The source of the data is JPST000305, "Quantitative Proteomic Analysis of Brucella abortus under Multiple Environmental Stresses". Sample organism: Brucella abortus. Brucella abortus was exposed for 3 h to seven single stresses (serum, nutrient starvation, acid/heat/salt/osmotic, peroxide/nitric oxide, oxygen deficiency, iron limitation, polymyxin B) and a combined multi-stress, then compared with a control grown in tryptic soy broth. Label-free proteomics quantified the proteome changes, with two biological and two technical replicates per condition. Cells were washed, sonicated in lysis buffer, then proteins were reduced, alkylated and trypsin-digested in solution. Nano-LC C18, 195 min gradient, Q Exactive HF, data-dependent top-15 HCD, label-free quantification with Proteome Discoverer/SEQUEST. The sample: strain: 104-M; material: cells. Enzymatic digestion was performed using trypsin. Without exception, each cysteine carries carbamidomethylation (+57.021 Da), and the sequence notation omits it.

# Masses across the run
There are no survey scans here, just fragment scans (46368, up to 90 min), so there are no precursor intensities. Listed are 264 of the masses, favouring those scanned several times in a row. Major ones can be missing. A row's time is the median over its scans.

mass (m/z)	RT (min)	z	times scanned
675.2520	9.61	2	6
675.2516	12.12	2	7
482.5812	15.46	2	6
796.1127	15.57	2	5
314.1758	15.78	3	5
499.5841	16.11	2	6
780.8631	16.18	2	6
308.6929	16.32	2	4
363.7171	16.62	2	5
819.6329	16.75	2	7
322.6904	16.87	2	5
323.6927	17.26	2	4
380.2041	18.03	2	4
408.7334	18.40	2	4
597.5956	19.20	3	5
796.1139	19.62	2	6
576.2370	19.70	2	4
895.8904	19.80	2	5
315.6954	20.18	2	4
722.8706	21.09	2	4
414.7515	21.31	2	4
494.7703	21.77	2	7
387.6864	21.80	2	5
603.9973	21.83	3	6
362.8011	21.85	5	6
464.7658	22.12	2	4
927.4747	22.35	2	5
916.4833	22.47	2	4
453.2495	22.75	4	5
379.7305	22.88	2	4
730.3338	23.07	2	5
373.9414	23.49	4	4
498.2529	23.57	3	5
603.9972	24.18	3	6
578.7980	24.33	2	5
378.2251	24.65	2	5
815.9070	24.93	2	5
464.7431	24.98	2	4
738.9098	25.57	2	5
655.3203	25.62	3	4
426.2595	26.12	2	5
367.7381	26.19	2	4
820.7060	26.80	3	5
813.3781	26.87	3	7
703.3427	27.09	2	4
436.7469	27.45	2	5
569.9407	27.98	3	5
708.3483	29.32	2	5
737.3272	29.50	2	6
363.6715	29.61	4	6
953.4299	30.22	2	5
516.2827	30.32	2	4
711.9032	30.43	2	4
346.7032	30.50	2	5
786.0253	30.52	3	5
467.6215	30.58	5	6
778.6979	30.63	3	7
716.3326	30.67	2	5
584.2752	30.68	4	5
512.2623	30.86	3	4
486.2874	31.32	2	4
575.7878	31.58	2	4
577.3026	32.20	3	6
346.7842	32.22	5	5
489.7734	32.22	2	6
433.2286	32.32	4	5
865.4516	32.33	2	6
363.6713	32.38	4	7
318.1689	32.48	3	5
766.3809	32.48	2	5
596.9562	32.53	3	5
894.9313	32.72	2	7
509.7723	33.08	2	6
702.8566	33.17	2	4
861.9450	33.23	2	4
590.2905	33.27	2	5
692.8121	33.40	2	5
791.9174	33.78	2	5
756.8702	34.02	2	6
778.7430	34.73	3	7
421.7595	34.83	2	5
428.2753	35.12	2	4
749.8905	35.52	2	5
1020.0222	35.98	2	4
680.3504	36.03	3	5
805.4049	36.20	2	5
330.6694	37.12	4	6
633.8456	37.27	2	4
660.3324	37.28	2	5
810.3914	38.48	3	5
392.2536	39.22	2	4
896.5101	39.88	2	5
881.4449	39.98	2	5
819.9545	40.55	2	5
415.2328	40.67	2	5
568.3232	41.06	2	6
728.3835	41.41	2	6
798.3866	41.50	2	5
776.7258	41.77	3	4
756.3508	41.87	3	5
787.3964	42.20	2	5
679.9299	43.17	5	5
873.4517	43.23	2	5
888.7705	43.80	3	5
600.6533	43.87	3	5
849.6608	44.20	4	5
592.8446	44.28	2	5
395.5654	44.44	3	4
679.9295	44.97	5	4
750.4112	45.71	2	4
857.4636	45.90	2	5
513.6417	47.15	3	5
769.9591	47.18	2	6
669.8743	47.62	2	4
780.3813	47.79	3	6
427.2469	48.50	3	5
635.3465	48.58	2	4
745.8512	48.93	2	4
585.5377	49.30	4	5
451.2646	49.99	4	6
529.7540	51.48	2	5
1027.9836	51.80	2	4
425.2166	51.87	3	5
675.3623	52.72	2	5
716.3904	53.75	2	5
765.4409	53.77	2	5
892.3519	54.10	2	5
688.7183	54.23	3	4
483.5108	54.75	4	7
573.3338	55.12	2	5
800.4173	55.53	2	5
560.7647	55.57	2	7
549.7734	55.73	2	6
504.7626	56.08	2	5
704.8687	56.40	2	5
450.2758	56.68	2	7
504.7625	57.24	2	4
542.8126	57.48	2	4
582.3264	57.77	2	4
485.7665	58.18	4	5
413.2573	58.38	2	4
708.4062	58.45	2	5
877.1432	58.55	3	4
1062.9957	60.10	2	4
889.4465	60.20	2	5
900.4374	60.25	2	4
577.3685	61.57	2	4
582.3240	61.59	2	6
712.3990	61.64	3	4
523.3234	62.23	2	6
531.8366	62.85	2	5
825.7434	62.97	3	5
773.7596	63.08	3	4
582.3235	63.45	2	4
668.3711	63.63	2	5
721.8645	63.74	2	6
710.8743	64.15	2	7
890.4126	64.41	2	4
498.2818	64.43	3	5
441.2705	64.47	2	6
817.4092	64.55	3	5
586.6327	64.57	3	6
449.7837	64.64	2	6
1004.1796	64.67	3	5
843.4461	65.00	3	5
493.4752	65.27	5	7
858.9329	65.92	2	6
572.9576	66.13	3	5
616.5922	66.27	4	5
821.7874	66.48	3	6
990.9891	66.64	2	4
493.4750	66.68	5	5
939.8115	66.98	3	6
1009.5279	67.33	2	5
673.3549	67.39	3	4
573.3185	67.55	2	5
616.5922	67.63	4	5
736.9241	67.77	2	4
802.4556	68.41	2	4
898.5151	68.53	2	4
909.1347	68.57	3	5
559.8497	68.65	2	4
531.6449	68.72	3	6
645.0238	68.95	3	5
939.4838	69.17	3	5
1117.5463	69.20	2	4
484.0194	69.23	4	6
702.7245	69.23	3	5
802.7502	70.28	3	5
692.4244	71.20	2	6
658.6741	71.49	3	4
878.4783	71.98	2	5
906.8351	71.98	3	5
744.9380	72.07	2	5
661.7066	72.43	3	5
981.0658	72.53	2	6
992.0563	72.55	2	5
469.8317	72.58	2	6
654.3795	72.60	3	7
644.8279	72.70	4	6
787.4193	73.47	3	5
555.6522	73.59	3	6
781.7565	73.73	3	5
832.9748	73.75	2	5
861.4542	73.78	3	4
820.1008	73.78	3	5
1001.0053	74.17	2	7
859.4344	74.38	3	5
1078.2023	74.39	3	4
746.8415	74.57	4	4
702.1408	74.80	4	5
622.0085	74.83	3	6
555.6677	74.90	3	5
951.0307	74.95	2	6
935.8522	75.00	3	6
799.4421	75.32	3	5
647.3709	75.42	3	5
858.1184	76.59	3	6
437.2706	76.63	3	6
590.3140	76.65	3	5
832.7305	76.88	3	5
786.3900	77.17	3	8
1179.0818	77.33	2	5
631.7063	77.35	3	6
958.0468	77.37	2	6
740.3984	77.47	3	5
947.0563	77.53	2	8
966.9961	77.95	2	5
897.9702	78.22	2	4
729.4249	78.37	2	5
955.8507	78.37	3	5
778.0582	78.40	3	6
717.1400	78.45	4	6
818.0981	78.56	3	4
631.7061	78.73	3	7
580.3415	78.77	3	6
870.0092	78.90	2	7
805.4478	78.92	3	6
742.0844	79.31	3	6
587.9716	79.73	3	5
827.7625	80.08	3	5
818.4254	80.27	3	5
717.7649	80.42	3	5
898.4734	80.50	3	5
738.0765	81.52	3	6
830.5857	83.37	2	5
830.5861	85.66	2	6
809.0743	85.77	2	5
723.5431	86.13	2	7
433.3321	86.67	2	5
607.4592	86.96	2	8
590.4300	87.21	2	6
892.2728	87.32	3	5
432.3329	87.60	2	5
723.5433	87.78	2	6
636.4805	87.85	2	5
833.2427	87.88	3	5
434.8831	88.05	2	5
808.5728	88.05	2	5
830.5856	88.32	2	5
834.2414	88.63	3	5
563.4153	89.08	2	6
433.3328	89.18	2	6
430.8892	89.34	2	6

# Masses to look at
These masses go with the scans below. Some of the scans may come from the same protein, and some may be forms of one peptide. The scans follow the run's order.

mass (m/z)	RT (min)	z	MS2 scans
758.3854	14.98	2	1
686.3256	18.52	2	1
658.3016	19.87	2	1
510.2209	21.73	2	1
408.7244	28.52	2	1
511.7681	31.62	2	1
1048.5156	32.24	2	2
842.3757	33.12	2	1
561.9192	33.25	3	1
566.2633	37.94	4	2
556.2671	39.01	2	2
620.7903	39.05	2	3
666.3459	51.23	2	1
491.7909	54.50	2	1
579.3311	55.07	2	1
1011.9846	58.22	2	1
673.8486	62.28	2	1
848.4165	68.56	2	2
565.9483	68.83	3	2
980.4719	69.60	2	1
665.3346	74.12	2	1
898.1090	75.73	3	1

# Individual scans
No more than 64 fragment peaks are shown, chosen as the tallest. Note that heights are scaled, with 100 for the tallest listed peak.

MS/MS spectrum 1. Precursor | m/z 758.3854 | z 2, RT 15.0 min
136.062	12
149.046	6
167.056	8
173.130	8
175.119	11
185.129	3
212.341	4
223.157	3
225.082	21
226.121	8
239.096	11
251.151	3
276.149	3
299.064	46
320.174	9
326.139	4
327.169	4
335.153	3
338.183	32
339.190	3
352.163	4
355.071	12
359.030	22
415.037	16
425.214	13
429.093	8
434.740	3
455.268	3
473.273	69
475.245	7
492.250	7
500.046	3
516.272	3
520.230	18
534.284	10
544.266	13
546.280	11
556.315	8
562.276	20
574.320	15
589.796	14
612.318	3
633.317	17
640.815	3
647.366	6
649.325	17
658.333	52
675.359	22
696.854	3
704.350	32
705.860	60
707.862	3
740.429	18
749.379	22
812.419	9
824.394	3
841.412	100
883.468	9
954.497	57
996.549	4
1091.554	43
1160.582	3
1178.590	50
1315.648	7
Possible sequences:
1. TVHSHIHALGQCR [high]
From: prephenate dehydratase (pheA, Q57FX7)
Matched peaks:
y1: 175.119
y2: 335.153
y4: 520.230
y5: 633.317
y6: 704.350
y7: 841.412
y8: 954.497
y9: 1091.554
y9++: 546.280
y10: 1178.590
y10++: 589.796
y11: 1315.648
y11++: 658.333
y12++: 707.862
b3: 338.183
b4: 425.214
b5: 562.276
b6: 675.359
b7: 812.419
b9: 996.549
y7-NH3: 824.394
y10-H2O: 1160.582
y11-H2O++: 649.325
b3-H2O: 320.174
b5-H2O: 544.266
a2: 173.130
a6: 647.366
precursor-H2O++: 749.379
int(AL): 185.129
int(HI-CO): 223.157
int(HI): 251.151
int(HSHI): 475.245

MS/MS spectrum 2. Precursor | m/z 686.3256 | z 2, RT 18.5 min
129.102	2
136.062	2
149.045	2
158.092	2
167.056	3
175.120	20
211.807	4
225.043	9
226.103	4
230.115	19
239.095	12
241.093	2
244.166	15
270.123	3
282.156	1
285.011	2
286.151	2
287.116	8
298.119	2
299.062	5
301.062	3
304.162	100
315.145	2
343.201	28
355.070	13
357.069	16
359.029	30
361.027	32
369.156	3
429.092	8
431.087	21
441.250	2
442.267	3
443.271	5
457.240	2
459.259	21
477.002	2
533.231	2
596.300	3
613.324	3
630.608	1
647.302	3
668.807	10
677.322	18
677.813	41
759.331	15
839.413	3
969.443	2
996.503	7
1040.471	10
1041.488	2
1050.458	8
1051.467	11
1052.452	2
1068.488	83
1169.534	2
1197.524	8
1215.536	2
Possible sequences:
1. QWAARPENDER [high]
From: prephenate dehydratase (pheA, Q57FX7)
Matched peaks:
y1: 175.120
y2: 304.162
y4: 533.231
y6: 759.331
b2: 315.145
b5: 613.324
b7: 839.413
b9: 1068.488
b10: 1197.524
y1-NH3: 158.092
y2-H2O: 286.151
y8-NH3: 969.443
y9-NH3: 1040.471
b2-NH3: 298.119
b3-NH3: 369.156
b5-NH3: 596.300
b9-NH3: 1051.467
a10: 1169.534
precursor-H2O++: 677.322
precursor-NH3++: 677.813

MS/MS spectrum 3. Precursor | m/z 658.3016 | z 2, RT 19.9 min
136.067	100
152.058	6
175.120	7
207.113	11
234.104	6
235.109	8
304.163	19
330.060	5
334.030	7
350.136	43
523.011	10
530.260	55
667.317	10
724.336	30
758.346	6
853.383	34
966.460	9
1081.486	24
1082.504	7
Possible sequences:
1. YADIEGHPEER [high]
From: prephenate dehydratase (pheA, Q57FX7)
Matched peaks:
y1: 175.120
y2: 304.163
y4: 530.260
y5: 667.317
y6: 724.336
y7: 853.383
y8: 966.460
y9: 1081.486
b2: 235.109
b3: 350.136
a2: 207.113

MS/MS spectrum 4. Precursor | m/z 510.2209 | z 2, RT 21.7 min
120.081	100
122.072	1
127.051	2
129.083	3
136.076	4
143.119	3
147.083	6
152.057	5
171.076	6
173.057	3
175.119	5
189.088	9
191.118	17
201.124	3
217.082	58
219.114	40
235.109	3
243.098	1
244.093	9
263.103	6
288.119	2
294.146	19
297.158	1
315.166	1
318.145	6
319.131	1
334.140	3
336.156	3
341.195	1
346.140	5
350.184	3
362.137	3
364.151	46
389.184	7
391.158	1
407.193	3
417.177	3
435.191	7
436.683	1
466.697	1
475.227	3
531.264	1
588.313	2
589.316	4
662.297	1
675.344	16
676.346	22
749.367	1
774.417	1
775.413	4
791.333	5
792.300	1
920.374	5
Possible sequences: no confident match

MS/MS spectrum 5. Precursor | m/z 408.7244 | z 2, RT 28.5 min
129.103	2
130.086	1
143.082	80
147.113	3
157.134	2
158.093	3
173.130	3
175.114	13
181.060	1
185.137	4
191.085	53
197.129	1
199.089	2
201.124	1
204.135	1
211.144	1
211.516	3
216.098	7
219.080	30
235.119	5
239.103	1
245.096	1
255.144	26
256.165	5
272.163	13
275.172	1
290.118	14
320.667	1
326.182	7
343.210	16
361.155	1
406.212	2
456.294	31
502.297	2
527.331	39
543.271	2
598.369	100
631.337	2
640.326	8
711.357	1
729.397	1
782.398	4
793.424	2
Possible sequences:
1. SMAALAPR [high]
From: prephenate dehydratase (pheA, Q57FX7)
Matched peaks:
y3: 343.210
y4: 456.294
y5: 527.331
y6: 598.369
b2: 219.080
b3: 290.118
b4: 361.155
y1-NH3: 158.093
y2-NH3: 255.144
y3-NH3: 326.182
a2: 191.085
int(AA): 143.082
int(AAL): 256.165

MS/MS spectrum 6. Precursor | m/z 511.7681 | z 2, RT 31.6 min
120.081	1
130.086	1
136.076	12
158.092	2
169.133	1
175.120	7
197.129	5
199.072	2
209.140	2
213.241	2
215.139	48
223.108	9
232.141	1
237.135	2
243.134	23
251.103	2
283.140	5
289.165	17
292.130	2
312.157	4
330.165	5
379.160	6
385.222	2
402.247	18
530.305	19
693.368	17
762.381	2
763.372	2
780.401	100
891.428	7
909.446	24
Possible sequences:
1. LESYQLGGR [high]
From: prephenate dehydratase (pheA, Q57FX7)
Matched peaks:
y1: 175.120
y2: 232.141
y3: 289.165
y4: 402.247
y5: 530.305
y6: 693.368
y7: 780.401
y8: 909.446
b2: 243.134
b3: 330.165
y1-NH3: 158.092
y4-NH3: 385.222
y7-NH3: 763.372
y8-H2O: 891.428
b3-H2O: 312.157
a2: 215.139
int(SY-CO): 223.108
int(SY): 251.103
int(YQ): 292.130
int(SYQ): 379.160
imm(Y): 136.076

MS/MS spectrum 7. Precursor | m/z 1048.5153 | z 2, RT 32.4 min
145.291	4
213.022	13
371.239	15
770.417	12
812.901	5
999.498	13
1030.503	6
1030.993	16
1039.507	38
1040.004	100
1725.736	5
Possible sequences:
1. QTLEHIYPDNDRNEPVR [fairly high]
From: DNA-directed RNA polymerase subunit beta (rpoB, Q57CP8)
Matched peaks:
y3: 371.239
y6: 770.417
y8: 999.498
y13++: 812.901
precursor-H2O++: 1039.507
precursor-NH3++: 1040.004

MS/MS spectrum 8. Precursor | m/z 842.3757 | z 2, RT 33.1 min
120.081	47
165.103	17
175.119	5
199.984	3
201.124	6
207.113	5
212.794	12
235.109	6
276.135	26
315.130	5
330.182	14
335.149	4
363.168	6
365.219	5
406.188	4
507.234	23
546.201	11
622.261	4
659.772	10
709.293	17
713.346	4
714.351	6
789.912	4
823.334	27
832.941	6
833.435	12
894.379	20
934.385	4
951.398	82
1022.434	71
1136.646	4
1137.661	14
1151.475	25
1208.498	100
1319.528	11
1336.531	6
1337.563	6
Possible sequences:
1. ISFQGEAGANSDTACR [high]
From: prephenate dehydratase (pheA, Q57FX7)
Matched peaks:
y1: 175.119
y2: 335.149
y3: 406.188
y4: 507.234
y5: 622.261
y6: 709.293
y7: 823.334
y8: 894.379
y9: 951.398
y10: 1022.434
y11: 1151.475
y12: 1208.498
b2: 201.124
y13-NH3: 1319.528
y13-H2O++: 659.772
b3-H2O: 330.182
int(SF-CO): 207.113
int(SF): 235.109
int(FQ): 276.135
int(QGE): 315.130
int(SFQ): 363.168
imm(F): 120.081

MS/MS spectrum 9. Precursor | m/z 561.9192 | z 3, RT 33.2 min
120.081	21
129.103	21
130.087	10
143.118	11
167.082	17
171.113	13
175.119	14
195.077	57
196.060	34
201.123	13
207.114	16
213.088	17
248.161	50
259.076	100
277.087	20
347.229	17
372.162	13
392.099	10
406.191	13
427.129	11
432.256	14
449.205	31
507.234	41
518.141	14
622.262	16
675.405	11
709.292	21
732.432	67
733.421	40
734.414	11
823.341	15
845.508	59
Same neutral mass as scan 8, in a different charge state and at about the same time. Shared peaks include that scan's b2, y1, y3, y4, y5, y6 and y7.
Possible sequences:
1. ISFQGEAGANSDTACR [fairly high]
From: prephenate dehydratase (pheA, Q57FX7)
Matched peaks:
y1: 175.119
y3: 406.191
y4: 507.234
y5: 622.262
y6: 709.292
y7: 823.341
b2: 201.123
imm(F): 120.081

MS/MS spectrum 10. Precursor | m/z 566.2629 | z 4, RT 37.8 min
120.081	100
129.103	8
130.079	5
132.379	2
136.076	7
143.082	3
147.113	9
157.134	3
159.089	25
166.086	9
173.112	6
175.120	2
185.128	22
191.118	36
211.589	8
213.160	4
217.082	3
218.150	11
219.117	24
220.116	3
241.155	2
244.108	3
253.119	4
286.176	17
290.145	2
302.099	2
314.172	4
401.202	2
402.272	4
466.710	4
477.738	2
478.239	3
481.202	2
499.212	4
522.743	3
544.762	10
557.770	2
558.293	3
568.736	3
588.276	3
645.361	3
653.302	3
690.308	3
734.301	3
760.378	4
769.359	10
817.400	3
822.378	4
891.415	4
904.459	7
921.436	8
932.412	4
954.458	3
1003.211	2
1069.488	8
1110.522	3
Possible sequences: not identified

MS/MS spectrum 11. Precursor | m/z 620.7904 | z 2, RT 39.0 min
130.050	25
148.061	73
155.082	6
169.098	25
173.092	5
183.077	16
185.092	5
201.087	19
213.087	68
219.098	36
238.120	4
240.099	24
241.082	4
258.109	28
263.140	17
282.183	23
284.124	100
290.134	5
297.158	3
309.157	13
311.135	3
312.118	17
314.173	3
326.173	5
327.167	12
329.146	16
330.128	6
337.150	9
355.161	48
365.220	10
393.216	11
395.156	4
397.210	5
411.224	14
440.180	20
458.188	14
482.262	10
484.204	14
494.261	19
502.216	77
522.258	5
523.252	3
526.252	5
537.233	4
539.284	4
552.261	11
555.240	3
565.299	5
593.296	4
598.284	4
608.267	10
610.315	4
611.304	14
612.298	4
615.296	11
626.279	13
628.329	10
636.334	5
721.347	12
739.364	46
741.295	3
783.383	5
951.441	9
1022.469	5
Possible sequences:
1. EAEQPALPDAAE [high]
From: DNA-directed RNA polymerase subunit beta (rpoB, Q57CP8)
Matched peaks:
y1: 148.061
y2: 219.098
y3: 290.134
y5: 502.216
y6: 615.296
y8: 783.383
b2: 201.087
b3: 330.128
b4: 458.188
b5: 555.240
b6: 626.279
b7: 739.364
b9: 951.441
b10: 1022.469
y1-H2O: 130.050
y5-H2O: 484.204
b2-H2O: 183.077
b3-H2O: 312.118
b4-H2O: 440.180
b5-H2O: 537.233
b6-H2O: 608.267
b7-H2O: 721.347
a2: 173.092
a6: 598.284
int(PA): 169.098
int(PD-CO): 185.092
int(PD): 213.087
int(EQ-H2O): 240.099
int(EQ): 258.109
int(PAL): 282.183
int(PDA): 284.124
int(QPA): 297.158
int(AEQ-H2O): 311.135
int(LPD): 326.173
int(AEQ): 329.146
int(EQP-H2O): 337.150
int(EQP): 355.161
int(ALPD): 397.210
int(PALPD): 494.261
int(PALPDA): 565.299

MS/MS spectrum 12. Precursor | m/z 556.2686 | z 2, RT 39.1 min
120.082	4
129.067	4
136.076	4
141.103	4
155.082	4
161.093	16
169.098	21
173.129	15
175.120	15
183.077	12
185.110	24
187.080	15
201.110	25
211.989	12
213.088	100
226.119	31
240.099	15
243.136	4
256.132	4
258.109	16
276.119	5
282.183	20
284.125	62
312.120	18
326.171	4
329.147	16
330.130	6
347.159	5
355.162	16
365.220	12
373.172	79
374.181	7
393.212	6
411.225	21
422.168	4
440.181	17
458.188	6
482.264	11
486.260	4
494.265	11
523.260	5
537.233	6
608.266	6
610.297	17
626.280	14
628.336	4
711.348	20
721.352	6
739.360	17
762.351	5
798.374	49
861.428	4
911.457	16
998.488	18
Against scan 11, the neutral mass is about 129.04 Da lighter. Shared peaks include scan 11's b3, b4, b6 and b7. Shifted by that mass: scan 11's y3 to 161.093 (y2 here), y5 to 373.172 (y4 here), y6 to 486.260 (y5 here).
Possible sequences:
1. EAEQPALPDAA [high]
From: DNA-directed RNA polymerase subunit beta (rpoB, Q57CP8)
Matched peaks:
y2: 161.093
y3: 276.119
y4: 373.172
y5: 486.260
y9: 911.457
b3: 330.130
b4: 458.188
b6: 626.280
b7: 739.360
y3-H2O: 258.109
y4-H2O: 355.162
b2-H2O: 183.077
b3-H2O: 312.120
b4-H2O: 440.181
b5-H2O: 537.233
b6-H2O: 608.266
b7-H2O: 721.352
int(PAL): 282.183
int(PDA): 284.125
int(LPD): 326.171
int(AEQ): 329.147
int(PALPD): 494.265

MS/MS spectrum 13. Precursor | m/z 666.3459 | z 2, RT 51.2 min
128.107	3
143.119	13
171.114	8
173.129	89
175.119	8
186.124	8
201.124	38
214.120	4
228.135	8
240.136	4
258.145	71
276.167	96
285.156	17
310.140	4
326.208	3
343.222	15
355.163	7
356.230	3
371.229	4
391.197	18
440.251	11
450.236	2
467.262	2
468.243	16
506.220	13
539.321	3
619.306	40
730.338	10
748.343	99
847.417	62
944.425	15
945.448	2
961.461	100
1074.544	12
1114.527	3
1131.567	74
Possible sequences:
1. SLGLNVELDDTR [high]
From: DNA-directed RNA polymerase subunit beta (rpoB, Q57CP8)
Matched peaks:
y1: 175.119
y2: 276.167
y3: 391.197
y4: 506.220
y5: 619.306
y6: 748.343
y7: 847.417
y8: 961.461
y9: 1074.544
y10: 1131.567
b2: 201.124
b3: 258.145
b4: 371.229
y6-H2O: 730.338
y8-NH3: 944.425
b3-H2O: 240.136
b5-H2O: 467.262
b5-NH3: 468.243
a2: 173.129
int(LG-CO): 143.119
int(LG): 171.114
int(NV-CO): 186.124
int(NV): 214.120
int(LN): 228.135
int(GLN): 285.156

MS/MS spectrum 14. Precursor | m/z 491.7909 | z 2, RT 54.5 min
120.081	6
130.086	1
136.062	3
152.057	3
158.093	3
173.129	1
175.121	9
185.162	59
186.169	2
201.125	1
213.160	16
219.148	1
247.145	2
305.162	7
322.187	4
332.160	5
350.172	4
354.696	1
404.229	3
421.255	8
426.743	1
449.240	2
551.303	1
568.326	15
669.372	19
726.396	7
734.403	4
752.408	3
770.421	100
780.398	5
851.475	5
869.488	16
Possible sequences:
1. IVTTFVFR [high]
From: prephenate dehydratase (pheA, Q57FX7)
Matched peaks:
y1: 175.121
y2: 322.187
y3: 421.255
y4: 568.326
y5: 669.372
y6: 770.421
y7: 869.488
b2: 213.160
y1-NH3: 158.093
y2-NH3: 305.162
y3-NH3: 404.229
y4-NH3: 551.303
y6-H2O: 752.408
y7-H2O: 851.475
int(VT-CO): 173.129
int(VT): 201.125
int(FV-CO): 219.148
int(FV): 247.145
int(TTF-H2O): 332.160
int(TTF): 350.172
int(VTTF): 449.240
imm(F): 120.081

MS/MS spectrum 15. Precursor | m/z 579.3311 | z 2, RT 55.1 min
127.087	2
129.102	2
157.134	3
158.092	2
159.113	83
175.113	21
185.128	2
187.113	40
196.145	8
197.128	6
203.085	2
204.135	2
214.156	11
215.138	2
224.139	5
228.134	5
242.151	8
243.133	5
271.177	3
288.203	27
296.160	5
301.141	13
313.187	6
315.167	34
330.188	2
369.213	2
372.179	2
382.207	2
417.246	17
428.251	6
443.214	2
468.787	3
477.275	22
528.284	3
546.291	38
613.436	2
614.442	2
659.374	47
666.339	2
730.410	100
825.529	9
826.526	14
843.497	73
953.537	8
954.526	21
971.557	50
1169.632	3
Possible sequences:
1. SVQLALEELR [high]
From: prephenate dehydratase (pheA, Q57FX7)
Matched peaks:
y2: 288.203
y3: 417.246
y4: 546.291
y5: 659.374
y5++: 330.188
y6: 730.410
y7: 843.497
y8: 971.557
b3: 315.167
b4: 428.251
y1-NH3: 158.092
y2-NH3: 271.177
y8-H2O: 953.537
y8-NH3: 954.526
y8-H2O++: 477.275
a2: 159.113
int(LA-CO): 157.134
int(LA): 185.128
int(QL-CO): 214.156
int(LE-CO): 215.138
int(VQ): 228.134
int(QL): 242.151
int(LE): 243.133
int(QLA): 313.187
int(LEE): 372.179
int(ALEE): 443.214

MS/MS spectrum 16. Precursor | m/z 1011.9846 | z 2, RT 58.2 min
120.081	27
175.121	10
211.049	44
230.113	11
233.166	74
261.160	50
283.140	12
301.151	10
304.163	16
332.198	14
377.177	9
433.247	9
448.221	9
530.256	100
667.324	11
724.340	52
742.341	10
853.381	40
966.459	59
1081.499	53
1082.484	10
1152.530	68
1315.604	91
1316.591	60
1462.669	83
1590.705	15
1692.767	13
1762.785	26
Compared with scan 3, this peptide measures about 707.37 Da heavier. Shared peaks include that scan's y1, y2, y4, y5, y6, y7, y8 and y9.
Possible sequences:
1. FIATQFYADIEGHPEER [high]
From: prephenate dehydratase (pheA, Q57FX7)
Matched peaks:
y1: 175.121
y2: 304.163
y4: 530.256
y5: 667.324
y6: 724.340
y7: 853.381
y8: 966.459
y9: 1081.499
y10: 1152.530
y11: 1315.604
y12: 1462.669
y13: 1590.705
y15: 1762.785
b2: 261.160
b3: 332.198
b4: 433.247
a2: 233.166
int(TQ): 230.113
int(ATQ-H2O): 283.140
int(ATQ): 301.151
int(ATQF): 448.221
imm(F): 120.081

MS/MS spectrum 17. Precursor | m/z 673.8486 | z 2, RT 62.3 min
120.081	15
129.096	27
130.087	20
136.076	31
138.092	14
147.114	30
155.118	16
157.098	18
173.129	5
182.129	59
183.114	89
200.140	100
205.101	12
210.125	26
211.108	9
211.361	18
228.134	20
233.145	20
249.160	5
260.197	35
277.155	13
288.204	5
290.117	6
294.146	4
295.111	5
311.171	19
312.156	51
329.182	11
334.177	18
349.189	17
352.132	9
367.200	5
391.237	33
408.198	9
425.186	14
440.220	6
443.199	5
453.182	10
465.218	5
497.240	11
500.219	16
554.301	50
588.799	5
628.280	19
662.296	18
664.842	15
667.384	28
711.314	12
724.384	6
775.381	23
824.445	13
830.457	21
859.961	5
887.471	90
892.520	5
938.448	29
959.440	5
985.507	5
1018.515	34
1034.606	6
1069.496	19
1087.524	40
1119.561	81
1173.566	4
Possible sequences:
1. QVTMGYIYMLK [high]
From: DNA-directed RNA polymerase subunit beta (rpoB, Q57CP8)
Matched peaks:
y1: 147.114
y2: 260.197
y3: 391.237
y4: 554.301
y5: 667.384
y6: 830.457
y7: 887.471
y8: 1018.515
y9: 1119.561
b2: 228.134
b3: 329.182
y1-NH3: 130.087
b2-H2O: 210.125
b2-NH3: 211.108
b3-H2O: 311.171
b3-NH3: 312.156
b4-NH3: 443.199
b5-NH3: 500.219
b6-H2O: 662.296
b7-H2O: 775.381
b8-H2O: 938.448
b9-H2O: 1069.496
a2: 200.140
precursor-H2O++: 664.842
int(YI-CO): 249.160
int(YI): 277.155
int(TMG): 290.117
int(YM): 295.111
int(GYI): 334.177
int(MGY): 352.132
int(IYM): 408.198
int(YIY): 440.220
int(TMGY): 453.182
int(MGYI): 465.218
int(GYIY): 497.240
imm(Y): 136.076

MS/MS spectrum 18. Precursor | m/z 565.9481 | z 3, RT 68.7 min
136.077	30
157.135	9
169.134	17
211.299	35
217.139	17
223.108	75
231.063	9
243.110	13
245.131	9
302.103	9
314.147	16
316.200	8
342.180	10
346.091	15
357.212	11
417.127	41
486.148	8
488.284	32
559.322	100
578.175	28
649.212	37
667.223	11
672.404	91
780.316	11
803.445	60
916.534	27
Possible sequences:
1. SYDDDAILMLANQVK [fairly high]
From: DNA-directed RNA polymerase subunit beta (rpoB, Q57CP8)
Matched peaks:
y4: 488.284
y5: 559.322
y6: 672.404
y7: 803.445
y8: 916.534
b6: 667.223
b7: 780.316
y3-NH3: 357.212
b5-H2O: 578.175
b6-H2O: 649.212
a2: 223.108
int(LM-CO): 217.139
int(DD): 231.063
int(NQ): 243.110
int(LM): 245.131
int(ANQ): 314.147
int(NQV): 342.180
int(DDD): 346.091
int(DDDA): 417.127
imm(Y): 136.077

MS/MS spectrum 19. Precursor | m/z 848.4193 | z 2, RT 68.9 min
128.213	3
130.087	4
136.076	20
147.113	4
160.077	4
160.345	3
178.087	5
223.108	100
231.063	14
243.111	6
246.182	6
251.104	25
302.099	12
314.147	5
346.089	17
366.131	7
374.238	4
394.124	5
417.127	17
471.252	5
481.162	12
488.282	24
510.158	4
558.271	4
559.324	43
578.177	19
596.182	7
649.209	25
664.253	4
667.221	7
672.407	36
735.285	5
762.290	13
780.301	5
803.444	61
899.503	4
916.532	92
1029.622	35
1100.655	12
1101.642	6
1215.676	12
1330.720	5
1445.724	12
The same neutral mass as scan 18, at another charge and at about the same time. The peaks in common include that scan's b6, b7, y4, y5, y6, y7 and y8.
Possible sequences:
1. SYDDDAILMLANQVK [high]
From: DNA-directed RNA polymerase subunit beta (rpoB, Q57CP8)
Matched peaks:
y1: 147.113
y2: 246.182
y3: 374.238
y4: 488.282
y5: 559.324
y6: 672.407
y7: 803.444
y8: 916.532
y9: 1029.622
y10: 1100.655
y11: 1215.676
y12: 1330.720
y13: 1445.724
b2: 251.104
b3: 366.131
b4: 481.162
b5: 596.182
b6: 667.221
b7: 780.301
y1-NH3: 130.087
y4-NH3: 471.252
y8-NH3: 899.503
b5-H2O: 578.177
b6-H2O: 649.209
b7-H2O: 762.290
a2: 223.108
int(DD): 231.063
int(NQ): 243.111
int(DDA): 302.099
int(ANQ): 314.147
int(DDD): 346.089
int(YDD): 394.124
int(DDDA): 417.127
imm(Y): 136.076

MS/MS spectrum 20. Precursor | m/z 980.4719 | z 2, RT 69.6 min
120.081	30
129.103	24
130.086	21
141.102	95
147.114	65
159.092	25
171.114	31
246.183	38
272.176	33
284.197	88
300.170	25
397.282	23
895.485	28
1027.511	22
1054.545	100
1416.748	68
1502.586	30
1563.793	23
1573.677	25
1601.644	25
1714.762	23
Possible sequences:
1. GDDTFEAGIPESFNVLVK, carrying a sodium ion in place of a proton (+21.982 Da) at an undetermined site [low]
From: DNA-directed RNA polymerase subunit beta (rpoB, Q57CP8), if the peptide is right
Matched peaks:
y1: 147.114
y2: 246.183
y9: 1054.545
b14: 1502.586
b15: 1601.644
b16: 1714.762
y1-H2O: 129.103
y1-NH3: 130.086
a15: 1573.677
imm(F): 120.081

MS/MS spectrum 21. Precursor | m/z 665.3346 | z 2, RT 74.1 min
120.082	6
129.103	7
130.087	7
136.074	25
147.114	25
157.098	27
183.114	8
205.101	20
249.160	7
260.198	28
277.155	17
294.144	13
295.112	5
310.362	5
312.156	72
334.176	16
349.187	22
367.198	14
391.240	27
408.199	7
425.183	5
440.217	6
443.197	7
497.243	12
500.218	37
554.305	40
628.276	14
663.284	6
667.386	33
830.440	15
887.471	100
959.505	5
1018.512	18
Relative to scan 17, the neutral mass is about 17.03 Da lighter. Shared peaks include scan 17's y1, y2, y3, y4, y5, y6, y7 and y8. Moved by the same mass: scan 17's b3 to 312.156.
Possible sequences:
1. (pyro)-QVTMGYIYMLK [high]
From: DNA-directed RNA polymerase subunit beta (rpoB, Q57CP8)
Matched peaks:
y1: 147.114
y2: 260.198
y3: 391.240
y4: 554.305
y5: 667.386
y6: 830.440
y7: 887.471
y8: 1018.512
b3: 312.156
b4: 443.197
b5: 500.218
b6: 663.284
y1-H2O: 129.103
y1-NH3: 130.087
b3-H2O: 294.144
b4-H2O: 425.183
a2: 183.114
int(YI-CO): 249.160
int(YI): 277.155
int(YM): 295.112
int(GYI): 334.176
int(IYM): 408.199
int(YIY): 440.217
int(GYIY): 497.243
imm(Y): 136.074

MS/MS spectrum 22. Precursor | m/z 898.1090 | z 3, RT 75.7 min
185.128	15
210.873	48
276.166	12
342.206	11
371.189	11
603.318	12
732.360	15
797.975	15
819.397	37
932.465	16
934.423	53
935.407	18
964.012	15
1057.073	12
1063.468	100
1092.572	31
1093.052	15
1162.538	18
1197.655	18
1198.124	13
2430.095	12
Possible sequences:
1. LAADLYGLDILEENVEDSENNVTR [fairly high]
From: prephenate dehydratase (pheA, Q57FX7)
Matched peaks:
y2: 276.166
y5: 603.318
y6: 732.360
y7: 819.397
y8: 934.423
y9: 1063.468
y10: 1162.538
b2: 185.128
b4: 371.189
b9: 932.465

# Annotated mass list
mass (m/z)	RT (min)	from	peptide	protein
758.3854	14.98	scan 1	TVHSHIHALGQCR	pheA
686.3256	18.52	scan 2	QWAARPENDER	pheA
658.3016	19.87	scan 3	YADIEGHPEER	pheA
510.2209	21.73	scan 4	unassigned	-
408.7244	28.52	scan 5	SMAALAPR	pheA
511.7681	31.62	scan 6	LESYQLGGR	pheA
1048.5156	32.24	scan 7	QTLEHIYPDNDRNEPVR	rpoB
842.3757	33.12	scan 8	ISFQGEAGANSDTACR	pheA
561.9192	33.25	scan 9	ISFQGEAGANSDTACR	pheA
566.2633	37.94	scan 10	unassigned	-
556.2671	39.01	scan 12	EAEQPALPDAA	rpoB
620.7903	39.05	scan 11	EAEQPALPDAAE	rpoB
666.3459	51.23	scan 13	SLGLNVELDDTR	rpoB
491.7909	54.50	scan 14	IVTTFVFR	pheA
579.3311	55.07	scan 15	SVQLALEELR	pheA
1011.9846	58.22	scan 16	FIATQFYADIEGHPEER	pheA
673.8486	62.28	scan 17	QVTMGYIYMLK	rpoB
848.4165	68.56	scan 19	SYDDDAILMLANQVK	rpoB
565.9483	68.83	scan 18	SYDDDAILMLANQVK	rpoB
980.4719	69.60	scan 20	GDDTFEAGIPESFNVLVK and a sodium ion in place of a proton (+21.982 Da), position not fixed by the fragments (only a guess)	rpoB, if the peptide is right
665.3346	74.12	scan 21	(pyro)-QVTMGYIYMLK	rpoB
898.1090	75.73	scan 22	LAADLYGLDILEENVEDSENNVTR	pheA

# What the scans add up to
- Scans 1, 2, 3, 5, 6, 8, 9, 14, 15, 16 and 22: 10 peptides of prephenate dehydratase (pheA, Q57FX7). These scans cover residues 6-21, 101-113, 143-174, 183-201 and 226-261 of its 287 residues.
- Scans 7, 11, 12, 13, 17, 18, 19 and 21: 6 peptides of DNA-directed RNA polymerase subunit beta (rpoB, Q57CP8). These scans cover residues 1168-1199, 1246-1256 and 1354-1377 of its 1377 residues. Scan 20 may belong here too.